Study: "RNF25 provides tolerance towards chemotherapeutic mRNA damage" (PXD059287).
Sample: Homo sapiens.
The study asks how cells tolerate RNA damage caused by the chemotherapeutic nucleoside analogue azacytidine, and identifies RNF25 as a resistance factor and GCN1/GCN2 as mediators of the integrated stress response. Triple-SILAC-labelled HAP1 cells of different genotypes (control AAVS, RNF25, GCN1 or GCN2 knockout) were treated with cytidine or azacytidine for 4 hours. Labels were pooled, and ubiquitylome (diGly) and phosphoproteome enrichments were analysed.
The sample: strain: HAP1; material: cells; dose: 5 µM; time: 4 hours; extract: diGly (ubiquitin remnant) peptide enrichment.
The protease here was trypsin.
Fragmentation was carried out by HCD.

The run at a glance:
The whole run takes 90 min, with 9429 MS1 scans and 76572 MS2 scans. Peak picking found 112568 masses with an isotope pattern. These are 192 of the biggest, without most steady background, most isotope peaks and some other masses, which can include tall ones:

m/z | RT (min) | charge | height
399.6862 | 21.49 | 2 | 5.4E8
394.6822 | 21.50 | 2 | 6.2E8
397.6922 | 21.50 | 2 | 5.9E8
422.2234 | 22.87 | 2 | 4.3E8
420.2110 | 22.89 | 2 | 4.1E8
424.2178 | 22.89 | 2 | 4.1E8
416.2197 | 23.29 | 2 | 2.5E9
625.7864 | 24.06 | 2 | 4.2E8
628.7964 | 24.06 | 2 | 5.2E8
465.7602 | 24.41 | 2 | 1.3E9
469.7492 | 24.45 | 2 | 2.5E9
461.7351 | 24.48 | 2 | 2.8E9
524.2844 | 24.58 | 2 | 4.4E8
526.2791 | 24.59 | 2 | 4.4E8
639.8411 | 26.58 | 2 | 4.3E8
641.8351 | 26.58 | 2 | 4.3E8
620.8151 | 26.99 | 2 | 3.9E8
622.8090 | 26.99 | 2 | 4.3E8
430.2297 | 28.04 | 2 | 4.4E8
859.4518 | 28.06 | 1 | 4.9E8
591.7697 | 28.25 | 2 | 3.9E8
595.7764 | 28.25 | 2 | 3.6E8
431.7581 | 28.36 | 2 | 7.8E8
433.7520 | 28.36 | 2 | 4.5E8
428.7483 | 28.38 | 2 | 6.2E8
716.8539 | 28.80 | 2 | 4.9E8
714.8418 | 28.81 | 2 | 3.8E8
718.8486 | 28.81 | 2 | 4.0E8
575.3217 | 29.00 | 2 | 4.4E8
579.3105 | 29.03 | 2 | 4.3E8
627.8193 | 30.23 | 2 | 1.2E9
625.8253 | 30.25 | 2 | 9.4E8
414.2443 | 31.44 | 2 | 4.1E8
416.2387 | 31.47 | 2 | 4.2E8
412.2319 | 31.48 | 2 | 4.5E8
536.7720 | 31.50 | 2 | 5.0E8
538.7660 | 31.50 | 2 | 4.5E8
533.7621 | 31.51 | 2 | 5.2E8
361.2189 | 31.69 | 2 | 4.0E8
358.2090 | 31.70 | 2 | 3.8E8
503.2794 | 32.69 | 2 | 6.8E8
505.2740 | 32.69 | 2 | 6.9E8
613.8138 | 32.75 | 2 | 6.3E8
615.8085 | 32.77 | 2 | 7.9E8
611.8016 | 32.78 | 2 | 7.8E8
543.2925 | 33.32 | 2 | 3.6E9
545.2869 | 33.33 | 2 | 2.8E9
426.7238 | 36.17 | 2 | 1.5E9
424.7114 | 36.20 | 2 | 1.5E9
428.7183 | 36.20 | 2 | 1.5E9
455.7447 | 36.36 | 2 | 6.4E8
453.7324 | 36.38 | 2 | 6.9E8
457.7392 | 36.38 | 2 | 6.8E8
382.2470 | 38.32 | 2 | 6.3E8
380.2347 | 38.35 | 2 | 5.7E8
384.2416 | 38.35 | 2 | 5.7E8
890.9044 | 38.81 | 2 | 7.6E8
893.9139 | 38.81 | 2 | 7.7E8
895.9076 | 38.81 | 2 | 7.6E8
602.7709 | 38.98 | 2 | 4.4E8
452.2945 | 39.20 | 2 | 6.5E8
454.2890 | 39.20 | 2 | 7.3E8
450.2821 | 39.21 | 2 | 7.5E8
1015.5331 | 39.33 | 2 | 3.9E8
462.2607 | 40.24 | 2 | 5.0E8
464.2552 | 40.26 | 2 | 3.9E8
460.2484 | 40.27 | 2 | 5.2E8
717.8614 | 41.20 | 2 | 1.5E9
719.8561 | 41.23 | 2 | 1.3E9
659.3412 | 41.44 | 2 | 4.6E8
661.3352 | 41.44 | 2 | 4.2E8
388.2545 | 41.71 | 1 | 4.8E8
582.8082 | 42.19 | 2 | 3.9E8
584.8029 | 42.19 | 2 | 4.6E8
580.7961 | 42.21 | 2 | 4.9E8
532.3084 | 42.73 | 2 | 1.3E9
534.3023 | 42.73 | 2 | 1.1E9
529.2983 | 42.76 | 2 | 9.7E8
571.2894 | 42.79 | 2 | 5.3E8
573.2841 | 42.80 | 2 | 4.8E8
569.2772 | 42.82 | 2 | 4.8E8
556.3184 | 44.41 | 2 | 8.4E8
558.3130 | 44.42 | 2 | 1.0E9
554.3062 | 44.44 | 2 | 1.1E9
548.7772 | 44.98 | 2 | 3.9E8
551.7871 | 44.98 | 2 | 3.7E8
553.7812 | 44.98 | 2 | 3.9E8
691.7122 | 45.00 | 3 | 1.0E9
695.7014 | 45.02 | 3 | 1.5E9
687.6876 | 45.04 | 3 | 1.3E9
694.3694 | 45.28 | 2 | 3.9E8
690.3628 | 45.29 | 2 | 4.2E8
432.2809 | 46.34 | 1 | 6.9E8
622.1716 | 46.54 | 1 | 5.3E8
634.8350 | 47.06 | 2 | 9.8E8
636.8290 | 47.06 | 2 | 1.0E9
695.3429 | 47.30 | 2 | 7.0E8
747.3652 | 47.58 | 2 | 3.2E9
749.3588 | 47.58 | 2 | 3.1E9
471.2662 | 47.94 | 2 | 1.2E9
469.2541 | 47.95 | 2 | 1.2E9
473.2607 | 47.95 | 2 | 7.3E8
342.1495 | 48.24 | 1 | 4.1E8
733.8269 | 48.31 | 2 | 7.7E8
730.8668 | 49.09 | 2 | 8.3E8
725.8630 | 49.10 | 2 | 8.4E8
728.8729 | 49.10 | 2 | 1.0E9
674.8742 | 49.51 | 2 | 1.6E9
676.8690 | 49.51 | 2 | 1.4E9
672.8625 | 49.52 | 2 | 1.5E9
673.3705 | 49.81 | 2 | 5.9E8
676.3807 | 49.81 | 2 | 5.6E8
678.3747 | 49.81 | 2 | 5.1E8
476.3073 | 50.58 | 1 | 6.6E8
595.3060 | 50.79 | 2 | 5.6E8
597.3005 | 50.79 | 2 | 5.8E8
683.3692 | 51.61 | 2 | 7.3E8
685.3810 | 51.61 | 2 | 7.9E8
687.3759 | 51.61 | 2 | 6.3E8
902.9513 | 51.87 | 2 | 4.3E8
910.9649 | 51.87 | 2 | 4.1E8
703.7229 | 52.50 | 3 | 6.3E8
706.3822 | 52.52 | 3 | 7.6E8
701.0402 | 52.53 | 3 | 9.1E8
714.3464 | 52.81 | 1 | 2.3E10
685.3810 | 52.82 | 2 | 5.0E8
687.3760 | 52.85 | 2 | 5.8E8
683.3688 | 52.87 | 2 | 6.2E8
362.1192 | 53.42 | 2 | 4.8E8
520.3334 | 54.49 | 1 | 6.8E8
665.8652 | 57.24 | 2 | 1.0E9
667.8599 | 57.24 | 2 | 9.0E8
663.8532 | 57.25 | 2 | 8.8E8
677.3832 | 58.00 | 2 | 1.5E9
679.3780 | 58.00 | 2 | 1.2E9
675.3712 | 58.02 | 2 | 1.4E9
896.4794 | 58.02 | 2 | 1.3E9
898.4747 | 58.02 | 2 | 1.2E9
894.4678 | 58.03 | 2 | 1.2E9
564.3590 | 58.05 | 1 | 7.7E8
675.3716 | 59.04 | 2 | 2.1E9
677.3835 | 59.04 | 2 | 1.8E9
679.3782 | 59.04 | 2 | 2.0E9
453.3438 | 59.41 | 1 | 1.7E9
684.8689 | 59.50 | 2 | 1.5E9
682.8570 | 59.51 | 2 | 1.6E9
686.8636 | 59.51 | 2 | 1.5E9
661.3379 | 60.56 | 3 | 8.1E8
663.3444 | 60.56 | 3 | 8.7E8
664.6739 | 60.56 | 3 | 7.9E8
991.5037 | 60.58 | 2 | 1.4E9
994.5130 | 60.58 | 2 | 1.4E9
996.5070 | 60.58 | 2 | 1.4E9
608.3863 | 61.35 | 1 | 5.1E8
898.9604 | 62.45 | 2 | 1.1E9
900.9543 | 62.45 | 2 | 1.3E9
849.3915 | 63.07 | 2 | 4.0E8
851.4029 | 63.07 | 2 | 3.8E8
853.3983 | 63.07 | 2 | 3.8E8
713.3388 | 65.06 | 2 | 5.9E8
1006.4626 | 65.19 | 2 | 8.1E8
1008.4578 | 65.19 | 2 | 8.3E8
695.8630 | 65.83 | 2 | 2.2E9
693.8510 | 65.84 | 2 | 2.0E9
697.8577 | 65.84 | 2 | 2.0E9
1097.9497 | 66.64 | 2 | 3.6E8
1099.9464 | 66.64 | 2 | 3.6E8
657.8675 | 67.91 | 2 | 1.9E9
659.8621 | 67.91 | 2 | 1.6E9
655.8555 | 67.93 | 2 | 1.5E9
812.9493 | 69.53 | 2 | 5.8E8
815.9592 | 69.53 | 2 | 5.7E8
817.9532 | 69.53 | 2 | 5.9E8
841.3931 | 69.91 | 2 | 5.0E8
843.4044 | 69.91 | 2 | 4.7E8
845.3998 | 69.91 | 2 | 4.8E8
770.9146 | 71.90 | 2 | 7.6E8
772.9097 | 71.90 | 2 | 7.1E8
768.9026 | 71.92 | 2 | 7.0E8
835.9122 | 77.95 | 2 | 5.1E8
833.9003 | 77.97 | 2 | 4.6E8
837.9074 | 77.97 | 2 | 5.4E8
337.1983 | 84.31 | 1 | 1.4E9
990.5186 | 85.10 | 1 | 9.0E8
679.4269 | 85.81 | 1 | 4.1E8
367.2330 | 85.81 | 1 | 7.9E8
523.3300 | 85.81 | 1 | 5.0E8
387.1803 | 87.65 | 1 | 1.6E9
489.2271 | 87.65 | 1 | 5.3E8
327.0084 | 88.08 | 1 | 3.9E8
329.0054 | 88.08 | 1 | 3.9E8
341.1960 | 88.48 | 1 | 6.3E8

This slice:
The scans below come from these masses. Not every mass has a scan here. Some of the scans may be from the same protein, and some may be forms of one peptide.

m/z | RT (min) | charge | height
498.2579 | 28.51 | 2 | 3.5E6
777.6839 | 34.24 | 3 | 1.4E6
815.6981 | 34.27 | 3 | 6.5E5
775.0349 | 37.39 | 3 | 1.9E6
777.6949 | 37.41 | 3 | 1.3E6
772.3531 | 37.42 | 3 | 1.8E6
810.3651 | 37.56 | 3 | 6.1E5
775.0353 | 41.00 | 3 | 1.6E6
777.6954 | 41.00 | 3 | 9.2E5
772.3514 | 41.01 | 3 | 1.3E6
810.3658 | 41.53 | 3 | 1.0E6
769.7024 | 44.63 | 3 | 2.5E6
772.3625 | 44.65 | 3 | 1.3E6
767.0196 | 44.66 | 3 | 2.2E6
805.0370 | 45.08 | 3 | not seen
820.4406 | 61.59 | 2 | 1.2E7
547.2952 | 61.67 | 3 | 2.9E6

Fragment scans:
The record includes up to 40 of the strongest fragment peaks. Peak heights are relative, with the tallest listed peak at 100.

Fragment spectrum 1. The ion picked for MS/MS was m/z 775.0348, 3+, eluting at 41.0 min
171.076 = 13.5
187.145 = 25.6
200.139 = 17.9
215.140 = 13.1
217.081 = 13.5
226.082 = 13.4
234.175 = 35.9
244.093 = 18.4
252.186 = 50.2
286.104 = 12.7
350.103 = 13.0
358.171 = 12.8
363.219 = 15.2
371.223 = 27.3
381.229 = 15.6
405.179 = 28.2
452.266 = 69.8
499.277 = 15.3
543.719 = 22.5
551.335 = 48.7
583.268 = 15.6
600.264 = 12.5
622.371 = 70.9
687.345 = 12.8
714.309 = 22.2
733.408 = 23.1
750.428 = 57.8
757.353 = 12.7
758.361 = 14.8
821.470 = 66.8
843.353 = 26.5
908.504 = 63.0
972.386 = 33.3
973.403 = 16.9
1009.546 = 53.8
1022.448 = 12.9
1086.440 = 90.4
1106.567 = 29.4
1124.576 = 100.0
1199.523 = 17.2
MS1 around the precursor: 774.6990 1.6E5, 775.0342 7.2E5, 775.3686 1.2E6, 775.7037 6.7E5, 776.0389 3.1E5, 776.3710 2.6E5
Marked peaks: y2 (252.19); y3 (381.23); y4 (452.27); y5 (551.34); y6 (622.37); y7 (750.43); y8 (821.47); y9 (908.50); y10 (1009.55); y11 (1124.58); b2 (234.18); b5 (583.27); b6 (714.31); b7 (843.35); b8 (972.39); b9 (1086.44); b9(2+) (543.72); b10 (1199.52); b10(2+) (600.26); y3-H2O (363.22); y7-NH3 (733.41); y11-H2O (1106.57); internal DT (217.08); internal EN-H2O (226.08); internal EN (244.09); internal SDM[+15.9949] (350.10); internal SAQA (358.17)
Peptide: TK[+4.0251]SDM[+15.9949]MEENIDTSAQAVAETK[+4.0251] [90%]; else TK[+4.0251]SDMM[+15.9949]EENIDTSAQAVAETK[+4.0251] [5%]
The doubt is over which residue is modified.
From: High mobility group nucleosome-binding domain-containing protein 5 (HMGN5, P82970)

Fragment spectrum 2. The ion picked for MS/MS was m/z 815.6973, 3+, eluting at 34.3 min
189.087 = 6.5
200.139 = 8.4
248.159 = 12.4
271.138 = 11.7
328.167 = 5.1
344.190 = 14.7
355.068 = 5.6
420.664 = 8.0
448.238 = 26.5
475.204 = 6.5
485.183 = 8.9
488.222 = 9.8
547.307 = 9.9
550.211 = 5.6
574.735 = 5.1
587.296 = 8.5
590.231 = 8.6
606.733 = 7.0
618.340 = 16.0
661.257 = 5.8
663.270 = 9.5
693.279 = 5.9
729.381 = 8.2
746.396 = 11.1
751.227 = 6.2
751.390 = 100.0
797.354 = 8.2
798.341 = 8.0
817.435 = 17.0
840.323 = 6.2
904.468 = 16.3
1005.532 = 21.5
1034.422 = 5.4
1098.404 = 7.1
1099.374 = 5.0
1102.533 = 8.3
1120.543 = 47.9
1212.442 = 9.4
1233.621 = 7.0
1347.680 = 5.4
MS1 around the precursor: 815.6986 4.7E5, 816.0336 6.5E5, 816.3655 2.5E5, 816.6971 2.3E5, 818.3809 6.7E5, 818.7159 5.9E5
Marked peaks: y2 (248.16); y4 (448.24); y5 (547.31); y6 (618.34); y7 (746.40); y8 (817.44); y9 (904.47); y10 (1005.53); y11 (1120.54); y12 (1233.62); y13 (1347.68); b2 (344.19); b5 (693.28); b6 (840.32); b6(2+) (420.66); b7(2+) (485.18); b8 (1098.40); b9 (1212.44); b9(2+) (606.73); b10(2+) (663.27); y7-NH3 (729.38); y11-H2O (1102.53); internal TS (189.09); internal AQA (271.14)
Peptide: TK[+114.0429]SDM[+15.9949]M[+15.9949]EENIDTSAQAVAETK [99%]
From: High mobility group nucleosome-binding domain-containing protein 5 (HMGN5, P82970)

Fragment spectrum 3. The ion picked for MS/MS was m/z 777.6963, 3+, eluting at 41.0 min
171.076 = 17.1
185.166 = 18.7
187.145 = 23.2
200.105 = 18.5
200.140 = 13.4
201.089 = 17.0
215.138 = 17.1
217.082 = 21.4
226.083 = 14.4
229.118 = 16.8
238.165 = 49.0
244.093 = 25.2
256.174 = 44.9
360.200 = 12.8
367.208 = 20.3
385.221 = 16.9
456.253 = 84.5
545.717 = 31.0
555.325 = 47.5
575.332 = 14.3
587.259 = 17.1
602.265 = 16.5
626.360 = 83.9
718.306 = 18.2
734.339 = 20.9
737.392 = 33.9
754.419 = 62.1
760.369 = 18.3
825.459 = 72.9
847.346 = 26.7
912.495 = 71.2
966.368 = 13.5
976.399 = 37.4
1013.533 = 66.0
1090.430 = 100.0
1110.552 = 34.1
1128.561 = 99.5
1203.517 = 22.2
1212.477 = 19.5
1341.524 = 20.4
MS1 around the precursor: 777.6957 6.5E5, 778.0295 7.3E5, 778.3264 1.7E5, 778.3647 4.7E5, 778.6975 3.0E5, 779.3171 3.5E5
Marked peaks: y2 (256.17); y3 (385.22); y4 (456.25); y5 (555.33); y6 (626.36); y7 (754.42); y8 (825.46); y9 (912.50); y10 (1013.53); y11 (1128.56); b2 (238.17); b5 (587.26); b6 (718.31); b7 (847.35); b8 (976.40); b9 (1090.43); b9(2+) (545.72); b10 (1203.52); b10(2+) (602.27); y3-H2O (367.21); y7-NH3 (737.39); y11-H2O (1110.55); internal AQ (200.11); internal AE (201.09); internal DT (217.08); internal EN-H2O (226.08); internal ID (229.12); internal EN (244.09)
Peptide: TK[+8.0142]SDM[+15.9949]MEENIDTSAQAVAETK[+8.0142] [95%]; else TK[+8.0142]SDMM[+15.9949]EENIDTSAQAVAETK[+8.0142] [5%]
The doubt is over which residue is modified.
From: High mobility group nucleosome-binding domain-containing protein 5 (HMGN5, P82970)

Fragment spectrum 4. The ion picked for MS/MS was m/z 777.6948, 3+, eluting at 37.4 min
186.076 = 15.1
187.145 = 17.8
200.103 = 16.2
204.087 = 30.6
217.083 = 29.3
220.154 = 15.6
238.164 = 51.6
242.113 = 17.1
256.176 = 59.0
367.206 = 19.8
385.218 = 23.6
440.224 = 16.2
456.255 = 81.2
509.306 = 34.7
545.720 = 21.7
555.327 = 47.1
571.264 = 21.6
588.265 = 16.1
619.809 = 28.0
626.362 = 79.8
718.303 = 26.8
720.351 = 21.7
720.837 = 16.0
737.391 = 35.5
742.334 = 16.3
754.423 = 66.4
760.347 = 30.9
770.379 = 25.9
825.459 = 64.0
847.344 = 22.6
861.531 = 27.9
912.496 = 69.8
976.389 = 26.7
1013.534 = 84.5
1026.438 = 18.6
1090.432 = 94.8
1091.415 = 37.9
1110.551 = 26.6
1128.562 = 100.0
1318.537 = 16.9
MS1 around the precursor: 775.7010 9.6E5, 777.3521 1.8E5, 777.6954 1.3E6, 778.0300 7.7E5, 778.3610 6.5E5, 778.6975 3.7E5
The same precursor as scan 3, but 4 min earlier. A modification may sit on another residue here, which would move the fragments between the two sites. Shared peaks include scan 3's y4, y5, y6, y7, y8, y9, y10 and y11.
Marked peaks: y2 (256.18); y3 (385.22); y4 (456.26); y5 (555.33); y6 (626.36); y7 (754.42); y8 (825.46); y9 (912.50); y10 (1013.53); y11 (1128.56); b2 (238.16); b4 (440.22); b5 (571.26); b6 (718.30); b7 (847.34); b8 (976.39); b9 (1090.43); b9(2+) (545.72); b11 (1318.54); y3-H2O (367.21); y7-NH3 (737.39); y11-H2O (1110.55); b2-H2O (220.15); b9-CH4SO (1026.44); internal AQ (200.10); internal DT (217.08)
Peptide: TK[+8.0142]SDMM[+15.9949]EENIDTSAQAVAETK[+8.0142] [95%]; else TK[+8.0142]SDM[+15.9949]MEENIDTSAQAVAETK[+8.0142] [5%]
The doubt is over which residue is modified.
From: High mobility group nucleosome-binding domain-containing protein 5 (HMGN5, P82970)

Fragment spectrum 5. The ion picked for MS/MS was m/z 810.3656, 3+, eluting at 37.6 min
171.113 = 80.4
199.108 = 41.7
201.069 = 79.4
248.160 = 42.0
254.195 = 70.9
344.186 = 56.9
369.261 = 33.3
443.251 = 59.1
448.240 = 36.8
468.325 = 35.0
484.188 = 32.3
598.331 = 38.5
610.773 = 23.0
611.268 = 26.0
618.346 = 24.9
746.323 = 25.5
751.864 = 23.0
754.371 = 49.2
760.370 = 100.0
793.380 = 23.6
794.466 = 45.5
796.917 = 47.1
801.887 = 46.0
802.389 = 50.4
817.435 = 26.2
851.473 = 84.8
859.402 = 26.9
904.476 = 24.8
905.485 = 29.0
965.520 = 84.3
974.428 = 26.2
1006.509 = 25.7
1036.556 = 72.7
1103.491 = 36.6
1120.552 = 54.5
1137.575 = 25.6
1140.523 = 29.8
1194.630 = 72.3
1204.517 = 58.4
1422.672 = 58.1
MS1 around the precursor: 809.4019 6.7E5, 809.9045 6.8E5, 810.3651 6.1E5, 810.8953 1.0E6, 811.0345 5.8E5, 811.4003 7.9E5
Marked peaks: y2 (248.16); y4 (448.24); y6 (618.35); y8 (817.44); y9 (904.48); y11 (1120.55); b2 (344.19)
Peptide: TK[+114.0429]SDMM[+15.9949]EENIDTSAQAVAETK [45%]; else TK[+114.0429]SDM[+15.9949]MEENIDTSAQAVAETK [40%]
The doubt is over which residue is modified.
From: High mobility group nucleosome-binding domain-containing protein 5 (HMGN5, P82970)

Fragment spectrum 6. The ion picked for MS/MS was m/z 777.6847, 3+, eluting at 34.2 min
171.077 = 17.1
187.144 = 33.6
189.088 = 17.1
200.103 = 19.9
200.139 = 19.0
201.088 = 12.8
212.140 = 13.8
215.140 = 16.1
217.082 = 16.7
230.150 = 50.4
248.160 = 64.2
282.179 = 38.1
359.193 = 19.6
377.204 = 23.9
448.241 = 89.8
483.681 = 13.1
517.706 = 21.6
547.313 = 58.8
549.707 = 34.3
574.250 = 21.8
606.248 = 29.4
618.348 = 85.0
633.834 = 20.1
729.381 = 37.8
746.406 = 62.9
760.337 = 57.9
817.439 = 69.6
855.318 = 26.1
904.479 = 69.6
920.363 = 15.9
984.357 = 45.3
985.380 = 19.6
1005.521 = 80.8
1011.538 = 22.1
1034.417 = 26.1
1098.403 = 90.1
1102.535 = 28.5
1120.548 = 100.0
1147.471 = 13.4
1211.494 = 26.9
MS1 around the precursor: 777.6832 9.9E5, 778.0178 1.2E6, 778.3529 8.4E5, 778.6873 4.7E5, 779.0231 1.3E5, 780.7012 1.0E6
Against scan 2, the neutral mass is about 114.04 Da lighter. Recurring here: scan 2's y4, y5, y6, y7, y8, y9, y10 and y11. Moved by the same mass, divided by the ion's charge: that scan's b2 to 230.15, b8 to 984.36, b9 to 1098.40, b9(2+) to 549.71, b10(2+) to 606.25.
Marked peaks: y2 (248.16); y3 (377.20); y4 (448.24); y5 (547.31); y6 (618.35); y7 (746.41); y8 (817.44); y9 (904.48); y10 (1005.52); y11 (1120.55); b2 (230.15); b7 (855.32); b8 (984.36); b9 (1098.40); b9(2+) (549.71); b10 (1211.49); b10(2+) (606.25); y3-H2O (359.19); y7-NH3 (729.38); y11-H2O (1102.54); b2-H2O (212.14); b8-CH4SO (920.36); b8-H2O(2+) (483.68); internal TS-H2O (171.08); internal TS (189.09); internal AQ (200.10); internal AE (201.09); internal DT (217.08)
Peptide: TKSDM[+15.9949]M[+15.9949]EENIDTSAQAVAETK [99%]
From: High mobility group nucleosome-binding domain-containing protein 5 (HMGN5, P82970)

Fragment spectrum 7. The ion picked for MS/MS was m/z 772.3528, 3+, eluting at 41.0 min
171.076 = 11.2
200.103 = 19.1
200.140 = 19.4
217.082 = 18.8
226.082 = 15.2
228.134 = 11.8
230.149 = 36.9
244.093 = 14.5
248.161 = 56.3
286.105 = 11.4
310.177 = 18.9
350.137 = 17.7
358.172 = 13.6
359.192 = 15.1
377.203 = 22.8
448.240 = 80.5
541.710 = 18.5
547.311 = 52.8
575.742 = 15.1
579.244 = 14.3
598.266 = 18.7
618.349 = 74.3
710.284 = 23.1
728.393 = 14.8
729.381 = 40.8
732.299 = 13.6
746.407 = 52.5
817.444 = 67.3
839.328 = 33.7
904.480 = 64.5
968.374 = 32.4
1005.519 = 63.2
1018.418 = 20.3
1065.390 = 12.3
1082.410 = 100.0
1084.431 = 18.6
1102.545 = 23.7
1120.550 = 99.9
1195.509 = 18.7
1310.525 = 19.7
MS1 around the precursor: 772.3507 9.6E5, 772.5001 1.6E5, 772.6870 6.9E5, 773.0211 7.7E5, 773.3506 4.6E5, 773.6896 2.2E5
Against scan 6, the neutral mass is about 16.00 Da lighter. The peaks in common include scan 6's y4, y5, y6, y7, y8, y9, y10 and y11. Moved by the same mass, divided by the ion's charge: scan 6's b7 to 839.33, b8 to 968.37, b9 to 1082.41, b9(2+) to 541.71, b10 to 1195.51.
Marked peaks: y2 (248.16); y3 (377.20); y4 (448.24); y5 (547.31); y6 (618.35); y7 (746.41); y8 (817.44); y9 (904.48); y10 (1005.52); y11 (1120.55); b2 (230.15); b5 (579.24); b6 (710.28); b7 (839.33); b8 (968.37); b9 (1082.41); b9(2+) (541.71); b10 (1195.51); b11 (1310.53); y3-H2O (359.19); y7-H2O (728.39); y7-NH3 (729.38); y11-H2O (1102.55); b9-CH4SO (1018.42); b9-NH3 (1065.39); internal AQ (200.10); internal NI-CO (200.14); internal DT (217.08); internal EN-H2O (226.08); internal NI (228.13); internal EN (244.09); internal SAQA (358.17)
Peptide: TKSDM[+15.9949]MEENIDTSAQAVAETK [95%]
From: High mobility group nucleosome-binding domain-containing protein 5 (HMGN5, P82970)

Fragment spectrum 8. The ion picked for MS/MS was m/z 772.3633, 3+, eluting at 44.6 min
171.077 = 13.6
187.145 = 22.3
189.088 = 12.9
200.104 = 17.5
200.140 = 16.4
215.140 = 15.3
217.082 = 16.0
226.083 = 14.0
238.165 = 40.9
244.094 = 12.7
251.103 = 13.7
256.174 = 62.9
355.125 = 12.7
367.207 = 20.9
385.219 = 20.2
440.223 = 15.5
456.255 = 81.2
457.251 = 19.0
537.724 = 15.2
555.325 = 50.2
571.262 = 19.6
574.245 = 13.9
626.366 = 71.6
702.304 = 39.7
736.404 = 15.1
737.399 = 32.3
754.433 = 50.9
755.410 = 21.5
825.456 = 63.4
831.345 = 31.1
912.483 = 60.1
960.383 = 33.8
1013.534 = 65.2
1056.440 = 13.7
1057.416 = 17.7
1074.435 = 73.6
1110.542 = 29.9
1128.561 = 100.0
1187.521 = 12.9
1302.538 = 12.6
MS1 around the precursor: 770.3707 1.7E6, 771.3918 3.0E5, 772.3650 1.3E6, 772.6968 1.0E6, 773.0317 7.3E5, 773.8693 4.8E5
Relative to scan 4, the neutral mass is about 15.99 Da lighter. Shared peaks include that scan's y3, y4, y5, y6, y8, y9, y10 and y11. Shifted by that mass, divided by the ion's charge: that scan's b6 to 702.30, b7 to 831.35, b8 to 960.38, b9 to 1074.44, b9(2+) to 537.72.
Marked peaks: y2 (256.17); y3 (385.22); y4 (456.26); y5 (555.33); y6 (626.37); y8 (825.46); y9 (912.48); y10 (1013.53); y11 (1128.56); b2 (238.17); b4 (440.22); b5 (571.26); b6 (702.30); b7 (831.35); b8 (960.38); b9 (1074.44); b9(2+) (537.72); b10 (1187.52); b11 (1302.54); y3-H2O (367.21); y7-H2O (736.40); y7-NH3 (737.40); y11-H2O (1110.54); b9-H2O (1056.44); b9-NH3 (1057.42); internal TS-H2O (171.08); internal TS (189.09); internal AQ (200.10); internal DT (217.08); internal EN-H2O (226.08); internal EN (244.09)
Peptide: TK[+8.0142]SDMMEENIDTSAQAVAETK[+8.0142] [99%]
From: High mobility group nucleosome-binding domain-containing protein 5 (HMGN5, P82970)

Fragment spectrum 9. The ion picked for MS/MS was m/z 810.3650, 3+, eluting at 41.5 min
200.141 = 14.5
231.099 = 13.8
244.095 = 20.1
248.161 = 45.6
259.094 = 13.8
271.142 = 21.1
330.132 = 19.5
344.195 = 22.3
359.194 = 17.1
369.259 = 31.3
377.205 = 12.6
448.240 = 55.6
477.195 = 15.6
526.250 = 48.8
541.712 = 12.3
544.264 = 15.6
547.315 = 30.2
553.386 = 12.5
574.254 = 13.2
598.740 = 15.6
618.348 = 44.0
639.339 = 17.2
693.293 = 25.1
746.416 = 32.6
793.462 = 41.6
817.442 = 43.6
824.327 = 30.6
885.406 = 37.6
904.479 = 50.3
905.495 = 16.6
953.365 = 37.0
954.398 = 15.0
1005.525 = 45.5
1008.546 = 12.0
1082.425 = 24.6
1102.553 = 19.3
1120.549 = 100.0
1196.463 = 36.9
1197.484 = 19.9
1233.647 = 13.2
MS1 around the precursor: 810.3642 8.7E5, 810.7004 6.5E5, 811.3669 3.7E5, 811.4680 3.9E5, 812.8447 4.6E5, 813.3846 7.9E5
Relative to scan 2, the neutral mass is about 16.00 Da lighter. Recurring here: that scan's y4, y5, y6, y8, y9, y10, y11 and y12. Shifted by that mass, divided by the ion's charge: scan 2's b6 to 824.33, b7(2+) to 477.20, b8 to 1082.43, b9 to 1196.46, b9(2+) to 598.74.
Marked peaks: y2 (248.16); y3 (377.21); y4 (448.24); y5 (547.32); y6 (618.35); y7 (746.42); y8 (817.44); y9 (904.48); y10 (1005.53); y11 (1120.55); y12 (1233.65); b2 (344.20); b5 (693.29); b6 (824.33); b7 (953.37); b7(2+) (477.20); b8 (1082.43); b8(2+) (541.71); b9 (1196.46); b9(2+) (598.74); y3-H2O (359.19); y11-H2O (1102.55); internal ET (231.10); internal EN (244.10); internal EE (259.09); internal AQA (271.14)
Peptide: TK[+114.0429]SDM[+15.9949]MEENIDTSAQAVAETK [90%]; else TK[+114.0429]SDMM[+15.9949]EENIDTSAQAVAETK [5%]
The doubt is over which residue is modified.
From: High mobility group nucleosome-binding domain-containing protein 5 (HMGN5, P82970)

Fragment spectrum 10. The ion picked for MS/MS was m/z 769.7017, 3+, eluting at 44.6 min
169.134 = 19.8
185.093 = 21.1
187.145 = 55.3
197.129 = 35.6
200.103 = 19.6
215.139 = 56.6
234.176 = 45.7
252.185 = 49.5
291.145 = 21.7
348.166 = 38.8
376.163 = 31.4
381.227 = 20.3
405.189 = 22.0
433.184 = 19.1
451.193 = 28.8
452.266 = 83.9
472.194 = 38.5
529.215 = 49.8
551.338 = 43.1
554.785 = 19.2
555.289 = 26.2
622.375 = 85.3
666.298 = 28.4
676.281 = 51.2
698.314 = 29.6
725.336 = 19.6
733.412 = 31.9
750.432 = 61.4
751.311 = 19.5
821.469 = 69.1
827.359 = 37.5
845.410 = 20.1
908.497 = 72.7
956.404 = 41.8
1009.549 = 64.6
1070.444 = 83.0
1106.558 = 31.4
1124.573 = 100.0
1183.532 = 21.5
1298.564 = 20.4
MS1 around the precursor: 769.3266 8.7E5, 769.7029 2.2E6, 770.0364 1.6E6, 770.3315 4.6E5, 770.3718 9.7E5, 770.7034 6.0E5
Relative to scan 1, this peptide measures about 16.00 Da lighter. Shared peaks include that scan's y4, y5, y6, y7, y8, y9, y10 and y11. Shifted by that mass: that scan's b6 to 698.31, b7 to 827.36, b8 to 956.40, b9 to 1070.44, b10 to 1183.53.
Marked peaks: y2 (252.19); y3 (381.23); y4 (452.27); y5 (551.34); y6 (622.38); y7 (750.43); y8 (821.47); y9 (908.50); y10 (1009.55); y11 (1124.57); b2 (234.18); b6 (698.31); b7 (827.36); b8 (956.40); b9 (1070.44); b10 (1183.53); b11 (1298.56); y7-NH3 (733.41); y11-H2O (1106.56); internal AQ (200.10)
Peptide: TK[+4.0251]SDMMEENIDTSAQAVAETK[+4.0251] [99%]
From: High mobility group nucleosome-binding domain-containing protein 5 (HMGN5, P82970)

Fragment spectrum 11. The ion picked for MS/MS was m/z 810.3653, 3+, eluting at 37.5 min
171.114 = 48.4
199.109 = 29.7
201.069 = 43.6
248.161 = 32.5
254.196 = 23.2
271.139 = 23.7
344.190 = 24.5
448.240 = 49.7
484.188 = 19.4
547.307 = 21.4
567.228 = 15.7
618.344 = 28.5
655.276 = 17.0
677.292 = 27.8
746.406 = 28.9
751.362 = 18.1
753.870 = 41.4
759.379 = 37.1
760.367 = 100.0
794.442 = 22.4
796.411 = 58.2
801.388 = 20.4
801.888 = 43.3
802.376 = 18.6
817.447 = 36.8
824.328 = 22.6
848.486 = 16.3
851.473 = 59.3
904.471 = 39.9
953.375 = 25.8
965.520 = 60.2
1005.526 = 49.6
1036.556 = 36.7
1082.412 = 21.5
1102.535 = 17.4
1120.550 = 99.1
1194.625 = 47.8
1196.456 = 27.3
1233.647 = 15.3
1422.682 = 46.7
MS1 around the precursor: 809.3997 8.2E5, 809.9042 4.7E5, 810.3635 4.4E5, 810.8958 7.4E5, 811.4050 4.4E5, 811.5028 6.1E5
Same precursor as scan 9, but 4 min earlier. A modification may sit on another residue here, which would move the fragments between the two sites. Shared peaks include scan 9's y5, y6, y7, y8, y9, y10, y11 and y12.
Marked peaks: y2 (248.16); y4 (448.24); y5 (547.31); y6 (618.34); y7 (746.41); y8 (817.45); y9 (904.47); y10 (1005.53); y11 (1120.55); y12 (1233.65); b2 (344.19); b5 (677.29); b6 (824.33); b7 (953.38); b8 (1082.41); b9 (1196.46); b10(2+) (655.28); y11-H2O (1102.54); internal AV (171.11); internal AQA (271.14)
Peptide: TK[+114.0429]SDMM[+15.9949]EENIDTSAQAVAETK [90%]; else TK[+114.0429]SDM[+15.9949]MEENIDTSAQAVAETK [5%]
The doubt is over which residue is modified.
From: High mobility group nucleosome-binding domain-containing protein 5 (HMGN5, P82970)

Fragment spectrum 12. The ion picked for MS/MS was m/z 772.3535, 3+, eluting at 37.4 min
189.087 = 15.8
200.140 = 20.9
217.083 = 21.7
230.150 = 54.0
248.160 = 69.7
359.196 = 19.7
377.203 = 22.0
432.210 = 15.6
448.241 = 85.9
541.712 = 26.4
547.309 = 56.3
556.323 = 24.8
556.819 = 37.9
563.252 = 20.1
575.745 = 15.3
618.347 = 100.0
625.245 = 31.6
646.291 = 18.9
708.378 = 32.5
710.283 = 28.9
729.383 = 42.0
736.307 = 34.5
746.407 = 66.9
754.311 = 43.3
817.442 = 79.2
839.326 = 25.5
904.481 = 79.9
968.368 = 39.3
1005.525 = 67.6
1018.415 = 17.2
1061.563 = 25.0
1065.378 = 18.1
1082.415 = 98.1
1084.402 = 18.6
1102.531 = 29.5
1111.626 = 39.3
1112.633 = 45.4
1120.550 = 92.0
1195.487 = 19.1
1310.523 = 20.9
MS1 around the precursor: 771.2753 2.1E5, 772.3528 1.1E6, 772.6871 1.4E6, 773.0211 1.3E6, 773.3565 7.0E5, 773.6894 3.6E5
Same precursor as scan 7, but 4 min earlier. A modification may sit on another residue here, which would move the fragments between the two sites. Recurring here: scan 7's y4, y5, y6, y7, y8, y9, y10 and y11.
Marked peaks: y2 (248.16); y3 (377.20); y4 (448.24); y5 (547.31); y6 (618.35); y7 (746.41); y8 (817.44); y9 (904.48); y10 (1005.53); y11 (1120.55); b2 (230.15); b4 (432.21); b5 (563.25); b6 (710.28); b7 (839.33); b8 (968.37); b9 (1082.42); b9(2+) (541.71); b10 (1195.49); b11 (1310.52); y3-H2O (359.20); y7-NH3 (729.38); y11-H2O (1102.53); b6-CH4SO (646.29); b9-CH4SO (1018.42); b9-NH3 (1065.38); internal TS (189.09); internal DT (217.08)
Peptide: TKSDMM[+15.9949]EENIDTSAQAVAETK [90%]; else TKSDM[+15.9949]MEENIDTSAQAVAETK [5%]
The doubt is over which residue is modified.
From: High mobility group nucleosome-binding domain-containing protein 5 (HMGN5, P82970)

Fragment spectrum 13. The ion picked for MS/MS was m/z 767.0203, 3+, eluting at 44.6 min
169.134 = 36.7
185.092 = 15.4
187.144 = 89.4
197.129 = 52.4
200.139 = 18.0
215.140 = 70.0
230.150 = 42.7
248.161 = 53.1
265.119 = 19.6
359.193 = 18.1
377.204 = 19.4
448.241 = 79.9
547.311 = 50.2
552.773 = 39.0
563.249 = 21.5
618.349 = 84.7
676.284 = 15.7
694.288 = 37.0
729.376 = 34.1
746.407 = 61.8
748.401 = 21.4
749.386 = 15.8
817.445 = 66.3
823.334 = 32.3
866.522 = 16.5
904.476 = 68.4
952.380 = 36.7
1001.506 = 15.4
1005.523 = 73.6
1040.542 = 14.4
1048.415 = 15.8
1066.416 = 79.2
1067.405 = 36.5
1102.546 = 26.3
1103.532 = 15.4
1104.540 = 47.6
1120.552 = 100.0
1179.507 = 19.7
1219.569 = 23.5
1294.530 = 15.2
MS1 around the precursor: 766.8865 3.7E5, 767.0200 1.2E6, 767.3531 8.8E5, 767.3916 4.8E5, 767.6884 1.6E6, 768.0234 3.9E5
Compared with scan 7, this peptide measures about 16.00 Da lighter. Recurring here: that scan's y4, y5, y6, y7, y8, y9, y10 and y11. Moved by the same mass: scan 7's b5 to 563.25, b6 to 694.29, b7 to 823.33, b8 to 952.38, b9 to 1066.42.
Marked peaks: y2 (248.16); y3 (377.20); y4 (448.24); y5 (547.31); y6 (618.35); y7 (746.41); y8 (817.45); y9 (904.48); y10 (1005.52); y11 (1120.55); b2 (230.15); b5 (563.25); b6 (694.29); b7 (823.33); b8 (952.38); b9 (1066.42); b10 (1179.51); b11 (1294.53); y3-H2O (359.19); y7-NH3 (729.38); y11-H2O (1102.55); y11-NH3 (1103.53); b6-H2O (676.28); b9-H2O (1048.42)
Peptide: TKSDMMEENIDTSAQAVAETK [99%]
From: High mobility group nucleosome-binding domain-containing protein 5 (HMGN5, P82970)

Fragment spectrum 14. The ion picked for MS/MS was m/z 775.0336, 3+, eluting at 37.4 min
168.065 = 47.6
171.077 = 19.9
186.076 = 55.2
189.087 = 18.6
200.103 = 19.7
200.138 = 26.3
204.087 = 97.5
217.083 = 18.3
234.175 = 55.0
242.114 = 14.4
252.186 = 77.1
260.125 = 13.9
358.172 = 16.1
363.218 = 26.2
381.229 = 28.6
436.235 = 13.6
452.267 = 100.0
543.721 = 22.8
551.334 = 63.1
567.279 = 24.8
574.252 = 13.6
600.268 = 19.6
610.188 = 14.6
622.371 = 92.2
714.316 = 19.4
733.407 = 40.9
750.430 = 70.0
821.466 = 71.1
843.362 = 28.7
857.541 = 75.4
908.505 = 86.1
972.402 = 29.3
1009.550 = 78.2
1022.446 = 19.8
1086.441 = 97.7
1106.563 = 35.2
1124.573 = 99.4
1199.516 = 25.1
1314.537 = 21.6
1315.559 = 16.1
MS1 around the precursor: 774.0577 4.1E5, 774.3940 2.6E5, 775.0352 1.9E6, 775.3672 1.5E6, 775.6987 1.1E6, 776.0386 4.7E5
Same precursor as scan 1, but 4 min earlier. A modification may sit on another residue here, which would move the fragments between the two sites. Recurring here: scan 1's y4, y5, y6, y7, y8, y9, y10 and y11.
Marked peaks: y2 (252.19); y3 (381.23); y4 (452.27); y5 (551.33); y6 (622.37); y7 (750.43); y8 (821.47); y9 (908.51); y10 (1009.55); y11 (1124.57); b2 (234.18); b4 (436.24); b5 (567.28); b6 (714.32); b7 (843.36); b8 (972.40); b9 (1086.44); b9(2+) (543.72); b10 (1199.52); b10(2+) (600.27); b11 (1314.54); y3-H2O (363.22); y7-NH3 (733.41); y11-H2O (1106.56); b9-CH4SO (1022.45); internal TS-H2O (171.08); internal TS (189.09); internal AQ (200.10); internal DT (217.08); internal TSA-H2O (242.11); internal TSA (260.13); internal SAQA (358.17)
Peptide: TK[+4.0251]SDMM[+15.9949]EENIDTSAQAVAETK[+4.0251] [90%]; else TK[+4.0251]SDM[+15.9949]MEENIDTSAQAVAETK[+4.0251] [10%]
The doubt is over which residue is modified.
From: High mobility group nucleosome-binding domain-containing protein 5 (HMGN5, P82970)

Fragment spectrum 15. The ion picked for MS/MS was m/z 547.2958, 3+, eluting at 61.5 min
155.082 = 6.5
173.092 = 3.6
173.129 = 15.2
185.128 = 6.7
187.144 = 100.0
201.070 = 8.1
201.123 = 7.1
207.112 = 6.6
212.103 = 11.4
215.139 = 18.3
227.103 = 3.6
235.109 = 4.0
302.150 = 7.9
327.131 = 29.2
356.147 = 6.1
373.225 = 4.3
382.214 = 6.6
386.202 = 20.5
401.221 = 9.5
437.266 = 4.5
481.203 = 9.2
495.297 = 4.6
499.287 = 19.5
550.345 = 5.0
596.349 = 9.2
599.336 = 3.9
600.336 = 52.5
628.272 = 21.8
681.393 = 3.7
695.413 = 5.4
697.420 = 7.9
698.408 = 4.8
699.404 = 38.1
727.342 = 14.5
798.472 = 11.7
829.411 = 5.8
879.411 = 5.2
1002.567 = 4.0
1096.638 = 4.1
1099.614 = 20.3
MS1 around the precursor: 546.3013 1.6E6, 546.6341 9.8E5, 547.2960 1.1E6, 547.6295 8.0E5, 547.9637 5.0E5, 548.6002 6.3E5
Marked peaks: y1 (185.13); y3 (386.20); y4 (499.29); y5 (600.34); y6 (699.40); y7 (798.47); y9 (1002.57); y10 (1099.61); b2 (215.14); y6-H2O (681.39); a2 (187.14); internal PG (155.08); internal VT-CO (173.13); internal VT (201.12); internal PN (212.10); internal PGF (302.15); internal PND (327.13); internal PGFV (401.22); internal PNDPG (481.20); internal PNDPGF (628.27)
Peptide: TIPNDPGFVVTLSNR[+10.0083] [99%]
From: Ubiquitin carboxyl-terminal hydrolase 7 (USP7, Q93009)

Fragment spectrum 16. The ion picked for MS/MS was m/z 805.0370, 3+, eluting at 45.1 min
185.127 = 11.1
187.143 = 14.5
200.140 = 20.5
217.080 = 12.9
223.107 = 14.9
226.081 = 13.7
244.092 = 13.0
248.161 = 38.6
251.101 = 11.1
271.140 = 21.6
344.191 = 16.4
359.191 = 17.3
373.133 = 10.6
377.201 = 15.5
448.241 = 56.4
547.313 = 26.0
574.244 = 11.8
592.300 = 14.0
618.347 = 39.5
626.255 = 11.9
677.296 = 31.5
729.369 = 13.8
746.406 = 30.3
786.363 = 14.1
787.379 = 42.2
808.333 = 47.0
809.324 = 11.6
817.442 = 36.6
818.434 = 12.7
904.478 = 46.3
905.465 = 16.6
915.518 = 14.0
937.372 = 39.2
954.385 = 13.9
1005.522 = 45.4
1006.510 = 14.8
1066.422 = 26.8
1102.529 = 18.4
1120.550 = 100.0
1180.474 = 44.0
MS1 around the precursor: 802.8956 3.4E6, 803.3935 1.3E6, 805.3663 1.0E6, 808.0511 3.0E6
Compared with scan 9, the neutral mass is about 15.98 Da lighter. Shared peaks include that scan's y4, y5, y6, y7, y8, y9, y10 and y11. Shifted by that mass: that scan's b5 to 677.30, b6 to 808.33, b7 to 937.37, b8 to 1066.42, b9 to 1180.47.
Marked peaks: y2 (248.16); y3 (377.20); y4 (448.24); y5 (547.31); y6 (618.35); y7 (746.41); y8 (817.44); y9 (904.48); y10 (1005.52); y11 (1120.55); b2 (344.19); b5 (677.30); b6 (808.33); b7 (937.37); b8 (1066.42); b9 (1180.47); y3-H2O (359.19); y11-H2O (1102.53); internal DT (217.08); internal EN-H2O (226.08); internal EN (244.09); internal AQA (271.14)
Peptide: TK[+114.0429]SDMMEENIDTSAQAVAETK [99%]
From: High mobility group nucleosome-binding domain-containing protein 5 (HMGN5, P82970)

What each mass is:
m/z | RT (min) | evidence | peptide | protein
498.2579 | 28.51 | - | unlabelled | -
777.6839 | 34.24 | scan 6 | TKSDM[+15.9949]M[+15.9949]EENIDTSAQAVAETK | HMGN5
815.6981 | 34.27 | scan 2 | TK[+114.0429]SDM[+15.9949]M[+15.9949]EENIDTSAQAVAETK | HMGN5
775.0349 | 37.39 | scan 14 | TK[+4.0251]SDMM[+15.9949]EENIDTSAQAVAETK[+4.0251] (site uncertain) | HMGN5
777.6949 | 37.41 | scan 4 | TK[+8.0142]SDMM[+15.9949]EENIDTSAQAVAETK[+8.0142] (site uncertain) | HMGN5
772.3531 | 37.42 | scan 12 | TKSDMM[+15.9949]EENIDTSAQAVAETK (site uncertain) | HMGN5
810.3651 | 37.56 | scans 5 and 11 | TK[+114.0429]SDMM[+15.9949]EENIDTSAQAVAETK (site uncertain) | HMGN5
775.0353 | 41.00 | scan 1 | TK[+4.0251]SDM[+15.9949]MEENIDTSAQAVAETK[+4.0251] (site uncertain) | HMGN5
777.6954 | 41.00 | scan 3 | TK[+8.0142]SDM[+15.9949]MEENIDTSAQAVAETK[+8.0142] (site uncertain) | HMGN5
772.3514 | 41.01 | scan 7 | TKSDM[+15.9949]MEENIDTSAQAVAETK | HMGN5
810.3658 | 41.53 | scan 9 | TK[+114.0429]SDM[+15.9949]MEENIDTSAQAVAETK (site uncertain) | HMGN5
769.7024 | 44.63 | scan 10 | TK[+4.0251]SDMMEENIDTSAQAVAETK[+4.0251] | HMGN5
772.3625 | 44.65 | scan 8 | TK[+8.0142]SDMMEENIDTSAQAVAETK[+8.0142] | HMGN5
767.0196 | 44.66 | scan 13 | TKSDMMEENIDTSAQAVAETK | HMGN5
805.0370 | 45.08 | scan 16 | TK[+114.0429]SDMMEENIDTSAQAVAETK | HMGN5
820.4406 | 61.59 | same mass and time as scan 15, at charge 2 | TIPNDPGFVVTLSNR[+10.0083] | USP7
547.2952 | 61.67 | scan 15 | TIPNDPGFVVTLSNR[+10.0083] | USP7